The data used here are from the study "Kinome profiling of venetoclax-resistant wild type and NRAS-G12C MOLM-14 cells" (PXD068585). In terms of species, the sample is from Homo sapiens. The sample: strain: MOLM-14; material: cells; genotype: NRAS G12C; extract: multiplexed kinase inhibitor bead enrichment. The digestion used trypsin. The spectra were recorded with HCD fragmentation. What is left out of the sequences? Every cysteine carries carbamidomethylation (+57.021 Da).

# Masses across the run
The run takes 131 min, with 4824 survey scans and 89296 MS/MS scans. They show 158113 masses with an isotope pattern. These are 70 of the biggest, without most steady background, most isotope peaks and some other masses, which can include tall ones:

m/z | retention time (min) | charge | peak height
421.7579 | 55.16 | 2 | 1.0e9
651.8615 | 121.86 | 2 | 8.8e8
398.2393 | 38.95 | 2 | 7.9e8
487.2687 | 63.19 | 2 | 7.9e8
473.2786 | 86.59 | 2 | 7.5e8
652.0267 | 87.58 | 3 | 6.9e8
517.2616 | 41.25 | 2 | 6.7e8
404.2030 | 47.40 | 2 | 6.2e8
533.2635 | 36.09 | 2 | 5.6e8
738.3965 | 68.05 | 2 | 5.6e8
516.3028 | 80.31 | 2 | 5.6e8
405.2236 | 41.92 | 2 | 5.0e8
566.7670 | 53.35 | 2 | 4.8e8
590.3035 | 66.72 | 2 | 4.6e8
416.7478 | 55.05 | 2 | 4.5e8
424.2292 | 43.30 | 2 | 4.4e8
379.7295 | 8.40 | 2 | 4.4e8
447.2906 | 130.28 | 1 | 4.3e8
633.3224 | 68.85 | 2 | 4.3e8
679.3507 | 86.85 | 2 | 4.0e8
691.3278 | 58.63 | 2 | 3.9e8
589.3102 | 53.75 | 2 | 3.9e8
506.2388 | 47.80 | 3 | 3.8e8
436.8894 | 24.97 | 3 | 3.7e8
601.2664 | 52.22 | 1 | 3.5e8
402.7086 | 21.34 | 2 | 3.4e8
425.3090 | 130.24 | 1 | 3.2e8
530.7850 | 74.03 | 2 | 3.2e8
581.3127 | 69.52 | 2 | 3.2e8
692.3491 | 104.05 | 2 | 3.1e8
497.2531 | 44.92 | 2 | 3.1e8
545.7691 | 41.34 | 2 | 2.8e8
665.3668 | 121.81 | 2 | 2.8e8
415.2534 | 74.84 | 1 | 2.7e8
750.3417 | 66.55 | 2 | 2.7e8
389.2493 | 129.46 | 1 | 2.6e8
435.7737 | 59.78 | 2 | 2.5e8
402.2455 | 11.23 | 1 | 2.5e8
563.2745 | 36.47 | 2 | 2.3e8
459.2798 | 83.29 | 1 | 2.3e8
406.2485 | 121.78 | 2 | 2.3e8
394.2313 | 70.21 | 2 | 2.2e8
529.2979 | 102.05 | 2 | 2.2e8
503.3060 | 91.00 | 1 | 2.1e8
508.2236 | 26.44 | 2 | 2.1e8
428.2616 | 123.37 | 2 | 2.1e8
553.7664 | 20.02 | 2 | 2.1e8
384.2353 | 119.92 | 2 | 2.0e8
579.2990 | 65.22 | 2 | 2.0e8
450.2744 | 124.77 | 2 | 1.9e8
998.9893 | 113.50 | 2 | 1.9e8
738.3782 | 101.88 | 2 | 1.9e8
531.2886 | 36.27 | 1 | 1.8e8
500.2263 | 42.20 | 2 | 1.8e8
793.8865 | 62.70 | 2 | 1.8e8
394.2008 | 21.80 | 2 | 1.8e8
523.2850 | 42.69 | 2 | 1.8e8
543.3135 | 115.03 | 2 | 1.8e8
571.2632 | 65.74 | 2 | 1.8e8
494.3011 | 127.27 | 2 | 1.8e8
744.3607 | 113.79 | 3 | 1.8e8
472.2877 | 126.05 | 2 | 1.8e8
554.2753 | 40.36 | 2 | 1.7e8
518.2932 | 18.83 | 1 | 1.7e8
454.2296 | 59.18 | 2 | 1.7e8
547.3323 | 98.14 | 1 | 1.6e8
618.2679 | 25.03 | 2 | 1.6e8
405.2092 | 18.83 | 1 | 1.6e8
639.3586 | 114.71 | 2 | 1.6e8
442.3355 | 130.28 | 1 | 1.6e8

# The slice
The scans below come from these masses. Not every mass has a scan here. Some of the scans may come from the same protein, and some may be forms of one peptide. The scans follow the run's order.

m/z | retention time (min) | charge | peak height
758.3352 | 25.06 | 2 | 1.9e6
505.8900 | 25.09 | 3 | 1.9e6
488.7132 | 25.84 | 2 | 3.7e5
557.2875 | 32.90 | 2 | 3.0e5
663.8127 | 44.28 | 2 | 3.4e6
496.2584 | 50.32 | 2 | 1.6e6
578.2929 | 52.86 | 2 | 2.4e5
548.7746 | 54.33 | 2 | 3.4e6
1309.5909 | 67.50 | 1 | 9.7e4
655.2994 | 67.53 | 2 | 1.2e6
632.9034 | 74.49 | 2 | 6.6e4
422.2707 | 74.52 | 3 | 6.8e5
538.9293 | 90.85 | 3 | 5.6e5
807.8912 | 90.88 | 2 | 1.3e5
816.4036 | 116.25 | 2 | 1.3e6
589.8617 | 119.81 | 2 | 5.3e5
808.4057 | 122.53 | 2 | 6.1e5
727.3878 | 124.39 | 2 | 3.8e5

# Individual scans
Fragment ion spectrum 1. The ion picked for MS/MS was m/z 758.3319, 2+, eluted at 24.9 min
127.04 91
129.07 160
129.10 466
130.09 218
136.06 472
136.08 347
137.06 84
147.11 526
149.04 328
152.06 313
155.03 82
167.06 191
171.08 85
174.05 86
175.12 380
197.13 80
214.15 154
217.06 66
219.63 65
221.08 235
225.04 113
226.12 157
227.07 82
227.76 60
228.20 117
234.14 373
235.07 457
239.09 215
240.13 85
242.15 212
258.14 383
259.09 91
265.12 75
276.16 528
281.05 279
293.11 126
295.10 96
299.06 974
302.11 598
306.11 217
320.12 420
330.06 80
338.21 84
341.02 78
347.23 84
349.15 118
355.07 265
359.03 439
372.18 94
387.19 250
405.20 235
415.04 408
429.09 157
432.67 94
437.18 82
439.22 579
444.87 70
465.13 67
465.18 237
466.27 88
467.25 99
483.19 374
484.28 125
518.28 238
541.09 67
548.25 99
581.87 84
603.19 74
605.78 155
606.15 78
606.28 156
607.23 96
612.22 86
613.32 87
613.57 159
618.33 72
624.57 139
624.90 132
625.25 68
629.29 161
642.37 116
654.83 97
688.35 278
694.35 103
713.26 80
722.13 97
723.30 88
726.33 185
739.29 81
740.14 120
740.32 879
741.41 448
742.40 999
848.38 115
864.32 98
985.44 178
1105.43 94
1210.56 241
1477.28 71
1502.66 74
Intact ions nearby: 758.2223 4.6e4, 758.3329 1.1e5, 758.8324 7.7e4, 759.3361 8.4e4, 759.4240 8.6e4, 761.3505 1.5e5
ID: M(ox)SAPQHCPEDISK 90%
Source protein: Tyrosine-protein kinase Fer (FER, P16591)
Marked peaks: 147.11 is y1 | 129.10 is y1-H2O | 235.07 is b2 | 234.14 is y2 | 688.35 is y6 | 1210.56 is y10 | 130.09 is y1-NH3 | 306.11 is b3 | 726.33 is precursor-CH4SO++ | 985.44 is y8 | 606.28 is y10++ isotope | 605.78 is y10++ | 848.38 is y7 | 548.25 is y9-H2O++ | 1105.43 is b10-CH4SO | 171.08 is b2-CH4SO | 347.23 is y3 | 217.06 is b2-H2O

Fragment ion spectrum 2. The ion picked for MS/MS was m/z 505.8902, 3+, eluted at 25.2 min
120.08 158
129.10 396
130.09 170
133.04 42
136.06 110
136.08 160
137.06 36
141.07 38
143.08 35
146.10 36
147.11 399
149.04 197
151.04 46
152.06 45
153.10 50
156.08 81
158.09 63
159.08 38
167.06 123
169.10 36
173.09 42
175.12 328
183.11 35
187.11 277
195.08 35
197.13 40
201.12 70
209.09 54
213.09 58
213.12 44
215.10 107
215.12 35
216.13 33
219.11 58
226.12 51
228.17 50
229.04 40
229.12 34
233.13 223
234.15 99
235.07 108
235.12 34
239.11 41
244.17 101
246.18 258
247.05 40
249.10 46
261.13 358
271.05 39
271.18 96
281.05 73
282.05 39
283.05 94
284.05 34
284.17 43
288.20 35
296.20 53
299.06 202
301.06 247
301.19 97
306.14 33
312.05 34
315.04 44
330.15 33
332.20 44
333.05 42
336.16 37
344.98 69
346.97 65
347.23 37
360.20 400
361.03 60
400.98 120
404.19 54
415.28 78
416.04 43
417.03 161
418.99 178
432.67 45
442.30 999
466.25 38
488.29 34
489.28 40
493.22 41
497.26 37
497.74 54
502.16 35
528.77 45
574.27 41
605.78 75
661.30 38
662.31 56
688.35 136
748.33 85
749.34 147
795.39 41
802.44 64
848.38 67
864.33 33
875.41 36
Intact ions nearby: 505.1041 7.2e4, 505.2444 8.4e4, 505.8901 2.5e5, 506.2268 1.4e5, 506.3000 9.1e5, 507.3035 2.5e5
The same neutral mass as scan 1, in a different charge state and at about the same time. Shared peaks include that scan's b2, y1, y2, y3, y6, y7 and y10++.
ID: M(ox)SAPQHCPEDISK 90%
Source protein: Tyrosine-protein kinase Fer (FER, P16591)
Marked peaks: 147.11 is y1 | 129.10 is y1-H2O | 130.09 is y1-NH3 | 688.35 is y6 | 235.07 is b2 | 234.15 is y2 | 605.78 is y10++ | 848.38 is y7 | 404.19 is y10+++ | 133.04 is imm C(cam) | 493.22 is y8++ | 574.27 is y5-NH3 | 347.23 is y3 | 216.13 is y2-H2O

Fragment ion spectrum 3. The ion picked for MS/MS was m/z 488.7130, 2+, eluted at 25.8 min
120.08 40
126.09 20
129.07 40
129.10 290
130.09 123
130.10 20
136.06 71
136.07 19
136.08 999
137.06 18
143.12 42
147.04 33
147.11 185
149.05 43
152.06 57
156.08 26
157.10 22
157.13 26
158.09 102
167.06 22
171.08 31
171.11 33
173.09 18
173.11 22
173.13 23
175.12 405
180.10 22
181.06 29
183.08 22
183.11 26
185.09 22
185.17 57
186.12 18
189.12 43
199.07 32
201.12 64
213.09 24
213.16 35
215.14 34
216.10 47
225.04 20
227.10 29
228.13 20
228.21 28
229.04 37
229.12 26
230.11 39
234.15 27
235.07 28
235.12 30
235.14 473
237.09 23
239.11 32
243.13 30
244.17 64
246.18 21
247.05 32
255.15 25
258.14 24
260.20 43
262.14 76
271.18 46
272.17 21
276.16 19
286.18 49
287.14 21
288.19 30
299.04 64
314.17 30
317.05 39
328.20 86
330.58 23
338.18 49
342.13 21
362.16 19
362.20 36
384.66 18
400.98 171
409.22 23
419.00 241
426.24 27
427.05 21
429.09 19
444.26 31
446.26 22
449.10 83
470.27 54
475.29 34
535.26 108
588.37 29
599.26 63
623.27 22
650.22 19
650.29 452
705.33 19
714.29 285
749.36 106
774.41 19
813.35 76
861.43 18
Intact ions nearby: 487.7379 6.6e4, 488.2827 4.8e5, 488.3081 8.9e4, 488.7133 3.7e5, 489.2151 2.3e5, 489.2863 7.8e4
ID: YVDNM(ox)YR 99%
Source protein: Tyrosine-protein kinase Fer (FER, P16591)
Marked peaks: 136.08 is imm Y | 235.14 is a2 | 650.29 is y5-CH4SO | 175.12 is y1 | 714.29 is y5 | 535.26 is y4-CH4SO | 749.36 is y6-CH4SO | 158.09 is y1-NH3 | 813.35 is y6 | 599.26 is y4 | 338.18 is y2

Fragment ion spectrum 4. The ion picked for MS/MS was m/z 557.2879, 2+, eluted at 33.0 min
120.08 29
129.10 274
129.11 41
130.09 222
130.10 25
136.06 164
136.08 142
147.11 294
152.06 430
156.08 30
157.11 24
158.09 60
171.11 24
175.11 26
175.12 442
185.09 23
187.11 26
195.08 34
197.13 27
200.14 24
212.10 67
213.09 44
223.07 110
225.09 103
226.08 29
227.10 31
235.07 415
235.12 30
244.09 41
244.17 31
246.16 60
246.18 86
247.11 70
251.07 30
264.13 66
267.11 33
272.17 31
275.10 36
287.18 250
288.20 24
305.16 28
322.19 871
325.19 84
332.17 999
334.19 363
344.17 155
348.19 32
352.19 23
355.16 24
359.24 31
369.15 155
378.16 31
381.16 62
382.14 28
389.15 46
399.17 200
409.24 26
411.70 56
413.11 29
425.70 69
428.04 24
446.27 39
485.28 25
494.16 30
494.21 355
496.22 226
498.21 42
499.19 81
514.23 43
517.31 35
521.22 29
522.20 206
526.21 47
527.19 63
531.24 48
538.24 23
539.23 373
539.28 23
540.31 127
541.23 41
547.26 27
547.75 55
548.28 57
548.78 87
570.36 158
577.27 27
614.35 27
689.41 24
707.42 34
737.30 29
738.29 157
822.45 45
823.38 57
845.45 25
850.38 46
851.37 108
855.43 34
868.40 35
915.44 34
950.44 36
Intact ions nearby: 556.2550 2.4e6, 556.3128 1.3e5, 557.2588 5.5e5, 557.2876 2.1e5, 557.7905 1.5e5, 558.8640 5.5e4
ID: QYDHPNIVK 99%
Source protein: Tyrosine-protein kinase Fer (FER, P16591)
Marked peaks: 147.11 is y1 | 129.10 is y1-H2O | 130.09 is y1-NH3 | 570.36 is y5 | 738.29 is b6-NH3 | 369.15 is b6-H2O++ | 136.08 is imm Y | 851.37 is b7-NH3 | 548.78 is precursor-NH3++ | 246.18 is y2 | 425.70 is b7-H2O++ | 264.13 is a2 | 527.19 is b4-NH3 | 548.28 is precursor-H2O++ | 526.21 is b4-H2O | 389.15 is b3-H2O | 850.38 is b7-H2O | 822.45 is y7 | 950.44 is b8-NH3 | 275.10 is b2-NH3 | 868.40 is b7 | 707.42 is y6 | 378.16 is b6++ | 737.30 is b6-H2O

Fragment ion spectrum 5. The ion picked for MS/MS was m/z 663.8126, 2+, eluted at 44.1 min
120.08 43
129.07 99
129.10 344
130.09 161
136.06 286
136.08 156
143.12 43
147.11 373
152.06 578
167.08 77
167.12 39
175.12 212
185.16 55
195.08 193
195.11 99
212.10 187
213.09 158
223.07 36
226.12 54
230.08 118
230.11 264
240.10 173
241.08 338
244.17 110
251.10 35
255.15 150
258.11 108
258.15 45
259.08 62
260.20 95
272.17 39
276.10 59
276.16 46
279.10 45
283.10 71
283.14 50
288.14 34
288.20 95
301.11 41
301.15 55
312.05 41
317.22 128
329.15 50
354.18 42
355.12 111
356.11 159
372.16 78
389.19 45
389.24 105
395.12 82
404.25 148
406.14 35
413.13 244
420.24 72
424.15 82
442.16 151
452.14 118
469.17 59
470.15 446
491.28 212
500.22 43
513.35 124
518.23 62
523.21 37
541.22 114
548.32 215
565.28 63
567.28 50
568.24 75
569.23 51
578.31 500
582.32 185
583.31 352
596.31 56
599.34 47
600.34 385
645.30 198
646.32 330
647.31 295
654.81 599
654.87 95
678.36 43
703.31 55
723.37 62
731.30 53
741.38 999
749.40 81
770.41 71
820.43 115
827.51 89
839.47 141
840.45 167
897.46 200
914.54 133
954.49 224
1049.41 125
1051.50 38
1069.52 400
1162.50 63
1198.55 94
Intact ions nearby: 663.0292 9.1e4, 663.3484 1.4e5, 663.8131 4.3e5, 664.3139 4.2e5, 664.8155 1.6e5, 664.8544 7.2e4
ID: QEDGGVYSSSGLK 99%
Source protein: Tyrosine-protein kinase Fer (FER, P16591)
Marked peaks: 741.38 is y7 | 654.81 is precursor-H2O++ | 578.31 is y6 | 470.15 is b5-NH3 | 1069.52 is y11 | 147.11 is y1 | 129.10 is y1-H2O | 241.08 is b2-NH3 | 230.11 is a2 | 413.13 is b4-NH3 | 954.49 is y10 | 491.28 is y5 | 897.46 is y9 | 240.10 is b2-H2O | 840.45 is y8 | 130.09 is y1-NH3 | 356.11 is b3-NH3 | 136.08 is imm Y | 404.25 is y4 | 317.22 is y3 | 1049.41 is b11-H2O | 230.08 is DGG internal | 355.12 is b3-H2O | 258.11 is b2 | 260.20 is y2 | 1198.55 is y12 | 568.24 is b6-H2O | 1162.50 is b12-H2O | 723.37 is y7-H2O | 469.17 is b5-H2O | 731.30 is b7-H2O | 329.15 is DGGV internal | 258.15 is SGL internal | 1051.50 is y11-H2O | 251.10 is YS internal

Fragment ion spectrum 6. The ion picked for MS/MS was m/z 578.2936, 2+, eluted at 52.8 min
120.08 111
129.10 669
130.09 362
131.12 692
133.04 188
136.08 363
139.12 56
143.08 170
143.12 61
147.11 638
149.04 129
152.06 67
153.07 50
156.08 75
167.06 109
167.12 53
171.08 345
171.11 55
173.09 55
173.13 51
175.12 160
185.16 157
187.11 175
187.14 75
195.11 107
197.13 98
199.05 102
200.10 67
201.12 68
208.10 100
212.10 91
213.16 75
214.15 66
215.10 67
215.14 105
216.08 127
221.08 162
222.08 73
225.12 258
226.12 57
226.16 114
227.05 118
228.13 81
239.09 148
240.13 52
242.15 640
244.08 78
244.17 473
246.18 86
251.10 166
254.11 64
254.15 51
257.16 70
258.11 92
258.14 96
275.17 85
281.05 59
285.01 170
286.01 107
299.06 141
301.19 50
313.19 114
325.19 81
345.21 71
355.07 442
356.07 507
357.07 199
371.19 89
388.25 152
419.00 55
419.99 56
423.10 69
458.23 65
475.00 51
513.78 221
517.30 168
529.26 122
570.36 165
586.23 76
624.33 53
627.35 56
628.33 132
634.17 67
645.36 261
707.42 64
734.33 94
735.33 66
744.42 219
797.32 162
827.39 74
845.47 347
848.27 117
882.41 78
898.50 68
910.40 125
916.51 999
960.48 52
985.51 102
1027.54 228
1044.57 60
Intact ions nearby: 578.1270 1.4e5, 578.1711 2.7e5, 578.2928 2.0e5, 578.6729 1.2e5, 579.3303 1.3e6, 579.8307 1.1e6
Against scan 4, this peptide measures about 42.01 Da heavier. The peaks in common include scan 4's y1, y2, y5 and y6. Moved by the same mass: that scan's b7 to 910.40.
ID: (ac)-QYDHPNIVK 90%
Source protein: Tyrosine-protein kinase Fer (FER, P16591)
Marked peaks: 129.10 is y1-H2O | 147.11 is y1 | 136.08 is imm Y | 130.09 is y1-NH3 | 171.08 is b1 | 143.08 is a1 | 570.36 is y5 | 797.32 is b6 | 910.40 is b7 | 985.51 is y8 | 246.18 is y2 | 882.41 is a7 | 586.23 is b4 | 707.42 is y6

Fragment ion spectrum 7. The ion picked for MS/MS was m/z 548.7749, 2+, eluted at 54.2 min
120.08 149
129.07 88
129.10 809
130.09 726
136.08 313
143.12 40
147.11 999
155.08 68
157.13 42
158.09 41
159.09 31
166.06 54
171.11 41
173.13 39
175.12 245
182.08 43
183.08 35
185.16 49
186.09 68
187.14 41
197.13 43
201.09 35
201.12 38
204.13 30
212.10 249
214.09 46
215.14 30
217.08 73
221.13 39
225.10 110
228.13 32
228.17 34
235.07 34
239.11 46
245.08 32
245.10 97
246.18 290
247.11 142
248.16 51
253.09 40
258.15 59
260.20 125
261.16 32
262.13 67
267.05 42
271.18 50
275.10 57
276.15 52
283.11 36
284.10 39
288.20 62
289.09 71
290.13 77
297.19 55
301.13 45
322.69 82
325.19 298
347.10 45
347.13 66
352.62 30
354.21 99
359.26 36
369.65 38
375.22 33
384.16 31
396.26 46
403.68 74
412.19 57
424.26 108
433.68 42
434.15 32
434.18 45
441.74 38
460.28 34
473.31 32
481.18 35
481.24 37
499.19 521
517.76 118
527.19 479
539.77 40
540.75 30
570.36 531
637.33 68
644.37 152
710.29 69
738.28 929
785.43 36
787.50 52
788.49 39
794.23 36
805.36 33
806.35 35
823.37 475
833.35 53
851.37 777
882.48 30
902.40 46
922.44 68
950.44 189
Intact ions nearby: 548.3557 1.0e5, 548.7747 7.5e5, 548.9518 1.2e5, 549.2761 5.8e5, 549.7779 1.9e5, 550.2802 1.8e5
Against scan 4, this peptide measures about 17.03 Da lighter. Shared peaks include scan 4's y1, y2 and y5. Moved by the same mass, divided by the ion's charge: that scan's b6++ to 369.65, b7 to 851.37.
ID: (pyro)-QYDHPNIVK 99%
Source protein: Tyrosine-protein kinase Fer (FER, P16591)
Marked peaks: 147.11 is y1 | 738.28 is b6 | 129.10 is y1-H2O | 851.37 is b7 | 130.09 is y1-NH3 | 570.36 is y5 | 499.19 is a4 | 527.19 is b4 | 823.37 is a7 | 136.08 is imm Y | 325.19 is PNI internal | 246.18 is y2 | 212.10 is PN internal | 950.44 is b8 | 247.11 is a2 | 225.10 is DH-CO internal | 424.26 is PNIV internal | 354.21 is y6++ | 710.29 is a6 | 922.44 is a8 | 275.10 is b2 | 833.35 is b7-H2O | 539.77 is precursor-H2O++ | 253.09 is DH internal | 369.65 is b6++ | 359.26 is y3 | 228.17 is y2-H2O | 473.31 is y4 | 228.13 is NI internal

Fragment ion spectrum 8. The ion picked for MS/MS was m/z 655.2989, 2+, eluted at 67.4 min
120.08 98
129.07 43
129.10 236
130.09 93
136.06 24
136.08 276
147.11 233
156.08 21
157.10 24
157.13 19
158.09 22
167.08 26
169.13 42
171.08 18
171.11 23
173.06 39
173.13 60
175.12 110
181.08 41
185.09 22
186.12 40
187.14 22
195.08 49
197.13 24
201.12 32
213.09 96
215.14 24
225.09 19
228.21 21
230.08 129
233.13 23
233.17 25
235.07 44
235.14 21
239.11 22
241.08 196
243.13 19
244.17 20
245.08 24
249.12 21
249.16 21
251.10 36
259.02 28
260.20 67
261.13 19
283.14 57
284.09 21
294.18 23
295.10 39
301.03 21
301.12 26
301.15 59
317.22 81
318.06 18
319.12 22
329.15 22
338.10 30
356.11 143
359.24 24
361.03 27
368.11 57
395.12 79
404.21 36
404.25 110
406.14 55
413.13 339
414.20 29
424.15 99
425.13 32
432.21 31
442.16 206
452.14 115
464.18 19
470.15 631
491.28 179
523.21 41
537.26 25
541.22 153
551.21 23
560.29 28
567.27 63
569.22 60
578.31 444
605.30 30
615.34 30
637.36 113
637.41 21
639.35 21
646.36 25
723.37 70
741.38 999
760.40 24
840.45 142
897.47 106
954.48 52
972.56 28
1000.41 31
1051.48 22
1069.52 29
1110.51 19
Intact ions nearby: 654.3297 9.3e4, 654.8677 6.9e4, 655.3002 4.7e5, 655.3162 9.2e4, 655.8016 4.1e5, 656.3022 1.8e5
Relative to scan 5, the neutral mass is about 17.03 Da lighter. The peaks in common include scan 5's y3, y4, y5, y6, y7, y8, y9 and y11. Shifted by that mass: scan 5's b2 to 241.08.
ID: (pyro)-QEDGGVYSSSGLK 99%
Source protein: Tyrosine-protein kinase Fer (FER, P16591)
Marked peaks: 741.38 is y7 | 470.15 is b5 | 578.31 is y6 | 413.13 is b4 | 136.08 is imm Y | 129.10 is y1-H2O | 147.11 is y1 | 442.16 is a5 | 241.08 is b2 | 491.28 is y5 | 541.22 is a6 | 356.11 is b3 | 840.45 is y8 | 230.08 is DGG internal | 452.14 is b5-H2O | 404.25 is y4 | 897.47 is y9 | 213.09 is a2 | 130.09 is y1-NH3 | 317.22 is y3 | 395.12 is b4-H2O | 723.37 is y7-H2O | 260.20 is y2 | 569.22 is b6 | 173.06 is DG internal | 251.10 is YS internal | 338.10 is b3-H2O | 1069.52 is y11 | 245.08 is ED internal | 157.10 is GV internal | 551.21 is b6-H2O | 171.11 is GL internal | 319.12 is SSSG internal | 329.15 is DGGV internal

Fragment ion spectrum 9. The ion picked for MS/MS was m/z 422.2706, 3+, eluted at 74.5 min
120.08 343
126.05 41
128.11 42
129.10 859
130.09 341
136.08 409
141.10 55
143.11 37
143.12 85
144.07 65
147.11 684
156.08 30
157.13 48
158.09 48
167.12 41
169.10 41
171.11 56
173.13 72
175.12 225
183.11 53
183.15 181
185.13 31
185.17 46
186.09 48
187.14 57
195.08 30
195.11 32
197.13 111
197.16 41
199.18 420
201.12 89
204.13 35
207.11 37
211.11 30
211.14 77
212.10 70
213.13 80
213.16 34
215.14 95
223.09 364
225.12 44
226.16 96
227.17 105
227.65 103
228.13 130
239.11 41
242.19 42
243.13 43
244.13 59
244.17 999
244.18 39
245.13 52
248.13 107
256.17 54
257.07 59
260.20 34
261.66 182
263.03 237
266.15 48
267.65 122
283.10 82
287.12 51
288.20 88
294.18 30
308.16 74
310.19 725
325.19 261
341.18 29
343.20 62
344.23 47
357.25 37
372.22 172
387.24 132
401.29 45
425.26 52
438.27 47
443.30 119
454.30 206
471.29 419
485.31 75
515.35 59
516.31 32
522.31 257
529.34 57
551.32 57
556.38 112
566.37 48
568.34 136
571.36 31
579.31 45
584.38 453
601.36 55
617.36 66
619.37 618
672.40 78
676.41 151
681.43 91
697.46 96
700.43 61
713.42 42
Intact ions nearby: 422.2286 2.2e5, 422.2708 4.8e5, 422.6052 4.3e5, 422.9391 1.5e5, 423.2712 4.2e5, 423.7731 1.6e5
ID: KSGVVLLNPIPK 99%
Source protein: Tyrosine-protein kinase Fer (FER, P16591)
Marked peaks: 244.17 is y2 | 129.10 is y1-H2O | 147.11 is y1 | 584.38 is b6 | 471.29 is b5 | 130.09 is y1-NH3 | 325.19 is LNP internal | 454.30 is y4 | 372.22 is b4 | 568.34 is y5 | 443.30 is a5 | 556.38 is a6 | 227.65 is y4++ | 226.16 is y2-H2O | 697.46 is b7 | 681.43 is y6 | 343.20 is SGVV internal | 244.13 is SGV internal | 551.32 is y5-NH3 | 256.17 is GVV internal | 566.37 is b6-H2O | 438.27 is LLNP internal | 344.23 is a4 | 357.25 is y3

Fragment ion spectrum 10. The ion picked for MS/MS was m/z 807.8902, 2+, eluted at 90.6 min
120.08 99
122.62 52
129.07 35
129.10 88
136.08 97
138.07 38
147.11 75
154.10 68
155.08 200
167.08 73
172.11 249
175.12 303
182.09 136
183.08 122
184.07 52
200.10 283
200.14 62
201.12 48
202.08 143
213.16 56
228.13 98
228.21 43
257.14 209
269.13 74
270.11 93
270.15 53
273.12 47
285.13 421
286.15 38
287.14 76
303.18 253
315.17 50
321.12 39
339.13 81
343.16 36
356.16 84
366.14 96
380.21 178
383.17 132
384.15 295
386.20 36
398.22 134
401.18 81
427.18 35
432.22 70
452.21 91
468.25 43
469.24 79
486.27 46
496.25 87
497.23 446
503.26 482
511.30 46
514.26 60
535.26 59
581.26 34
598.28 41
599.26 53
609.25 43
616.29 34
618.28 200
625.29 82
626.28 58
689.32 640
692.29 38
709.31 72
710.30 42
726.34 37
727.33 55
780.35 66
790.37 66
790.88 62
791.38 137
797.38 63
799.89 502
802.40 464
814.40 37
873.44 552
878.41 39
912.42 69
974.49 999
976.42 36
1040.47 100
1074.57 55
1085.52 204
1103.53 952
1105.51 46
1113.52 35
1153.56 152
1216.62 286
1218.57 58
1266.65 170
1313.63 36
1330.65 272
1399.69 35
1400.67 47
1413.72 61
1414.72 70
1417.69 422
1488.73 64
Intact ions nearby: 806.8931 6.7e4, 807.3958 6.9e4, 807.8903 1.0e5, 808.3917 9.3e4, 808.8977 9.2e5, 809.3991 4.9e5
ID: HFIIQYVDNM(ox)YR 90%
Source protein: Tyrosine-protein kinase Fer (FER, P16591)
Marked peaks: 285.13 is b2 | 175.12 is y1 | 1330.65 is y10 | 257.14 is a2 | 380.21 is b3-H2O | 1266.65 is y10-CH4SO | 1153.56 is y9-CH4SO | 398.22 is b3 | 1040.47 is y8-CH4SO | 120.08 is imm F | 136.08 is imm Y | 1414.72 is y11-CH4SO isotope | 912.42 is y7-CH4SO | 1413.72 is y11-CH4SO | 535.26 is y4-CH4SO | 599.26 is y4 | 511.30 is b4 | 976.42 is y7 | 1313.63 is y10-NH3

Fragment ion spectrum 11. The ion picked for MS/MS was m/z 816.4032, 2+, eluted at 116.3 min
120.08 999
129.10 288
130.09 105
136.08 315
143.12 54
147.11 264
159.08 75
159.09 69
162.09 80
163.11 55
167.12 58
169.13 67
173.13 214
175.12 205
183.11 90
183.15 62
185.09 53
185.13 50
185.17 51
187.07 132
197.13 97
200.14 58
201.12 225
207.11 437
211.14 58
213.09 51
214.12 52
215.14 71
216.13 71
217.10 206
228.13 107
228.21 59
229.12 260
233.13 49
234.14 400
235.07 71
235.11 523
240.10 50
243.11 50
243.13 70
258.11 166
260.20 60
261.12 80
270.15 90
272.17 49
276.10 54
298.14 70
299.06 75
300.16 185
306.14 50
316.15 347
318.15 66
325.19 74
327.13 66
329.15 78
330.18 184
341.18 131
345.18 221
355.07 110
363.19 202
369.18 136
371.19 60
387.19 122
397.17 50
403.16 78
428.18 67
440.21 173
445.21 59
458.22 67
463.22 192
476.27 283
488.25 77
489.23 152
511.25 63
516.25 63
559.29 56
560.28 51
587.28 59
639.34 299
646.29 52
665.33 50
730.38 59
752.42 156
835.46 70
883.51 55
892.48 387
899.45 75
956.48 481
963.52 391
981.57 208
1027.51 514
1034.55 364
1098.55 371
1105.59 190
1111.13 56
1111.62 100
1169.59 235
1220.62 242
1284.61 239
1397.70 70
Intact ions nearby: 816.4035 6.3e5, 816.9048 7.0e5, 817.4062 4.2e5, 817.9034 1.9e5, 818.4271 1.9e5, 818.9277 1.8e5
ID: FSLDAAAGM(ox)LYLESK 99%
Source protein: Tyrosine-protein kinase Fer (FER, P16591)
Marked peaks: 120.08 is imm F | 235.11 is b2 | 1027.51 is y9 | 956.48 is y8 | 207.11 is a2 | 234.14 is y2 | 963.52 is y9-CH4SO | 892.48 is y8-CH4SO | 1098.55 is y10 | 1034.55 is y10-CH4SO | 316.15 is SLD internal | 136.08 is imm Y | 639.34 is y5 | 129.10 is y1-H2O | 476.27 is y4 | 147.11 is y1 | 229.12 is LD internal | 1220.62 is y12-CH4SO | 1284.61 is y12 | 1169.59 is y11 | 201.12 is SL internal | 345.18 is y3-H2O | 173.13 is SL-CO internal | 217.10 is b2-H2O | 363.19 is y3 | 463.22 is b4 | 1105.59 is y11-CH4SO | 300.16 is LDA internal | 330.18 is b3-H2O | 258.11 is DAA internal | 752.42 is y6 | 187.07 is DA internal | 387.19 is SLDA internal | 130.09 is y1-NH3 | 183.11 is SL-H2O internal | 261.12 is M(ox)L internal | 329.15 is DAAA internal | 899.45 is y7 | 159.08 is DA-CO internal | 215.14 is LE-CO internal | 216.13 is y2-H2O | 243.13 is LE internal | 298.14 is SLD-H2O internal | 1397.70 is y13 | 835.46 is y7-CH4SO | 318.15 is GM(ox)L internal | 516.25 is b5-H2O | 371.19 is LDAA internal | 445.21 is b4-H2O | 587.28 is b6-H2O | 276.10 is AGM(ox) internal | 214.12 is AAA internal

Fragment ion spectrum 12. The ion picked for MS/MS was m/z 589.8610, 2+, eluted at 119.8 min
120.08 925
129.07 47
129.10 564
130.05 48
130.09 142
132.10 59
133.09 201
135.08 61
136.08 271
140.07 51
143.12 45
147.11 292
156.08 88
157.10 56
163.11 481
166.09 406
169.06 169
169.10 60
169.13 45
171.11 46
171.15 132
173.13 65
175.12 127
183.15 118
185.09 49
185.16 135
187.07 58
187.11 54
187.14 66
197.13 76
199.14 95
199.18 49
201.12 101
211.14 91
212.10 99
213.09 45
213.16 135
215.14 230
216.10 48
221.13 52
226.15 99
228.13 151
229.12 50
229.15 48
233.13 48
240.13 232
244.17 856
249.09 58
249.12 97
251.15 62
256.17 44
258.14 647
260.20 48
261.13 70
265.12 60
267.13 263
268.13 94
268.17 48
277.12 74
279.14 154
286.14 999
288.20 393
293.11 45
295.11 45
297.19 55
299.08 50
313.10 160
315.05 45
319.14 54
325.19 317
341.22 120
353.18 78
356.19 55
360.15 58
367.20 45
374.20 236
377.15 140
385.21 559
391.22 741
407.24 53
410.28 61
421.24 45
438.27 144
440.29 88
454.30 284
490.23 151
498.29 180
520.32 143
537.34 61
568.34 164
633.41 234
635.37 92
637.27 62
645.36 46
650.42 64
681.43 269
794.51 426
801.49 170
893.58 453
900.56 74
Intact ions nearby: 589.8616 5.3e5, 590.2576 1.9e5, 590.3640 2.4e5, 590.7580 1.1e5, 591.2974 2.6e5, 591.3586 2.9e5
Relative to scan 9, this peptide measures about 86.08 Da lighter. Recurring here: scan 9's y1, y2, y4, y5 and y6. Shifted by that mass: that scan's b4 to 286.14 (b3 here), b5 to 385.21 (b4 here), b6 to 498.29 (b5 here).
ID: (ac)-SGVVLLNPIPK 85%
Source protein: Tyrosine-protein kinase Fer (FER, P16591)
Marked peaks: 286.14 is b3 | 244.17 is y2 | 258.14 is a3 | 129.10 is y1-H2O | 385.21 is b4 | 893.58 is y8 | 794.51 is y7 | 325.19 is LNP internal | 147.11 is y1 | 454.30 is y4 | 681.43 is y6 | 498.29 is b5 | 169.06 is b2-H2O | 568.34 is y5 | 438.27 is LLNP internal | 130.09 is y1-NH3 | 341.22 is y6++ | 226.15 is y2-H2O | 268.13 is b3-H2O | 440.29 is VLLN internal | 187.07 is b2 | 130.05 is b1 | 367.20 is b4-H2O | 256.17 is GVV internal

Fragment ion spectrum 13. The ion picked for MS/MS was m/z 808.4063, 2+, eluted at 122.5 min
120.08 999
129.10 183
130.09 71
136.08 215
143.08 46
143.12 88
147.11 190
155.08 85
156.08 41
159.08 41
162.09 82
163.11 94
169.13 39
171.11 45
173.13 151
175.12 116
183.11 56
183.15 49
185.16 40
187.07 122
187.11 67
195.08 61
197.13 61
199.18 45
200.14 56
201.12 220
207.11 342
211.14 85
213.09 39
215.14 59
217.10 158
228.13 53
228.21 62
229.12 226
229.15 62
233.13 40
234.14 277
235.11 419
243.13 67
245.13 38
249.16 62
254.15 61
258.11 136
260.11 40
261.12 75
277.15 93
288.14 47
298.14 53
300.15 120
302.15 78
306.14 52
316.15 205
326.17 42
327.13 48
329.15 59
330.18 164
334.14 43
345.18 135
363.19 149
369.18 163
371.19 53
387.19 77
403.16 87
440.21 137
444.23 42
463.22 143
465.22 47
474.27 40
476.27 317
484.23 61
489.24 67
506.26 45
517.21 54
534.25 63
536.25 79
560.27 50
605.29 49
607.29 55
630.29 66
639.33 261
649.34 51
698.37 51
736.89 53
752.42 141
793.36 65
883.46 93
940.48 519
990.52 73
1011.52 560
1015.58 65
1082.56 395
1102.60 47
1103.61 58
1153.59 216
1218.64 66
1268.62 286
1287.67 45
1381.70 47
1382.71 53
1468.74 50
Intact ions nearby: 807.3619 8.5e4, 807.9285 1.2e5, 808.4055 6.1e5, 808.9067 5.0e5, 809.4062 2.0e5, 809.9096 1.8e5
Compared with scan 11, this peptide measures about 15.99 Da lighter. Recurring here: that scan's b2, b4, y1, y2, y3, y4, y5 and y6. Moved by the same mass: scan 11's y7 to 883.46, y8 to 940.48, y9 to 1011.52, y10 to 1082.56, y11 to 1153.59.
ID: FSLDAAAGMLYLESK 99%
Source protein: Tyrosine-protein kinase Fer (FER, P16591)
Marked peaks: 120.08 is imm F | 1011.52 is y9 | 940.48 is y8 | 235.11 is b2 | 1082.56 is y10 | 207.11 is a2 | 476.27 is y4 | 1268.62 is y12 | 234.14 is y2 | 639.33 is y5 | 229.12 is LD internal | 201.12 is SL internal | 1153.59 is y11 | 136.08 is imm Y | 316.15 is SLD internal | 147.11 is y1 | 129.10 is y1-H2O | 330.18 is b3-H2O | 217.10 is b2-H2O | 173.13 is SL-CO internal | 363.19 is y3 | 463.22 is b4 | 752.42 is y6 | 258.11 is DAA internal | 345.18 is y3-H2O | 187.07 is DA internal | 300.15 is LDA internal | 883.46 is y7 | 277.15 is LY internal | 302.15 is GML internal | 387.19 is SLDA internal | 130.09 is y1-NH3 | 243.13 is LE internal | 534.25 is b5 | 249.16 is LY-CO internal | 215.14 is LE-CO internal | 329.15 is DAAA internal | 183.11 is SL-H2O internal | 371.19 is LDAA internal | 298.14 is SLD-H2O internal | 1382.71 is y13 isotope | 1468.74 is y14 | 605.29 is b6 | 465.22 is GMLY internal | 1381.70 is y13 | 143.08 is AA internal | 506.26 is y9++ | 159.08 is DA-CO internal | 260.11 is AGM internal | 245.13 is ML internal

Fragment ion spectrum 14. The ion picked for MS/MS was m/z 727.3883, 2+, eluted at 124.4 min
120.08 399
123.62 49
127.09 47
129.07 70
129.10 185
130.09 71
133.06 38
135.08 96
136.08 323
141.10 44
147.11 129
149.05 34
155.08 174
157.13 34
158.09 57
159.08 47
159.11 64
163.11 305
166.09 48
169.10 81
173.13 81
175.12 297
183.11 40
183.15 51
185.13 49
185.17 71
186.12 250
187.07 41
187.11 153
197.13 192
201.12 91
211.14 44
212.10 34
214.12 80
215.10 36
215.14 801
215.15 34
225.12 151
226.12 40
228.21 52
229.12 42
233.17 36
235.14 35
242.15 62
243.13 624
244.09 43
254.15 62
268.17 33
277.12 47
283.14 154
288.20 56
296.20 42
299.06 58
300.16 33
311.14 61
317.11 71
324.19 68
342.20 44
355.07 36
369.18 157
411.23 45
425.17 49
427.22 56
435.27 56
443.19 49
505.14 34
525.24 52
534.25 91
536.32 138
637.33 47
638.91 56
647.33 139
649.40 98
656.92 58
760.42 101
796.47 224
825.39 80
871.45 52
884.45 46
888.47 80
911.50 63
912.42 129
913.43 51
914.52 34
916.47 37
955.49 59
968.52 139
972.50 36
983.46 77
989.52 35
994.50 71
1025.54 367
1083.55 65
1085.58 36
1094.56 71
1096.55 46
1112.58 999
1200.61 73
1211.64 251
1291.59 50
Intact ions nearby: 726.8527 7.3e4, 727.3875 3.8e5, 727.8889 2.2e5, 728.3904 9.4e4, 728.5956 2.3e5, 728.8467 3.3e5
ID: ELVSGGDFLTFLR 99%
Source protein: Tyrosine-protein kinase Fer (FER, P16591)
Marked peaks: 1112.58 is y10 | 215.14 is a2 | 243.13 is b2 | 120.08 is imm F | 1025.54 is y9 | 175.12 is y1 | 1211.64 is y11 | 796.47 is y6 | 187.11 is VS internal | 225.12 is b2-H2O | 968.52 is y8 | 536.32 is y4 | 649.40 is y5 | 169.10 is VS-H2O internal | 1094.56 is y10-H2O | 317.11 is SGGD internal | 324.19 is b3-H2O | 159.11 is VS-CO internal | 911.50 is y7 | 158.09 is y1-NH3 | 288.20 is y2 | 435.27 is y3 | 411.23 is b4-H2O | 342.20 is b3

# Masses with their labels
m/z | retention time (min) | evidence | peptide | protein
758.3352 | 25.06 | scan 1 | M(ox)SAPQHCPEDISK | FER
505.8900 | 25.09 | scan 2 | M(ox)SAPQHCPEDISK | FER
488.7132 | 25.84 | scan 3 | YVDNM(ox)YR | FER
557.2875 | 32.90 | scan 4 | QYDHPNIVK | FER
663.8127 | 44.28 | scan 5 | QEDGGVYSSSGLK | FER
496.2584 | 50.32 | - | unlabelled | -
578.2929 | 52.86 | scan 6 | (ac)-QYDHPNIVK | FER
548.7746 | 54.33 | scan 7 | (pyro)-QYDHPNIVK | FER
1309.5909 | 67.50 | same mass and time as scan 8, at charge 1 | (pyro)-QEDGGVYSSSGLK | FER
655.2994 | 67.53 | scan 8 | (pyro)-QEDGGVYSSSGLK | FER
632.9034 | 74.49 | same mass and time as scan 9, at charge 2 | KSGVVLLNPIPK | FER
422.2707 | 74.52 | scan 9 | KSGVVLLNPIPK | FER
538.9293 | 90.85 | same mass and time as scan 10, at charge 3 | HFIIQYVDNM(ox)YR | FER
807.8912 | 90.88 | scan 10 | HFIIQYVDNM(ox)YR | FER
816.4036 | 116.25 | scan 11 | FSLDAAAGM(ox)LYLESK | FER
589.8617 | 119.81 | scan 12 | (ac)-SGVVLLNPIPK | FER
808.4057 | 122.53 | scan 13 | FSLDAAAGMLYLESK | FER
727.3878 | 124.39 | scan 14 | ELVSGGDFLTFLR | FER

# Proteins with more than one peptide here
- Scans 1, 2, 3, 4, 5, 6, 7, 8, 9, 10, 11, 12, 13 and 14: 9 peptides of Tyrosine-protein kinase Fer (FER, P16591). These scans cover residues 504-515, 541-552, 614-622, 638-650, 664-678, 708-720 and 779-791 of its 822 residues.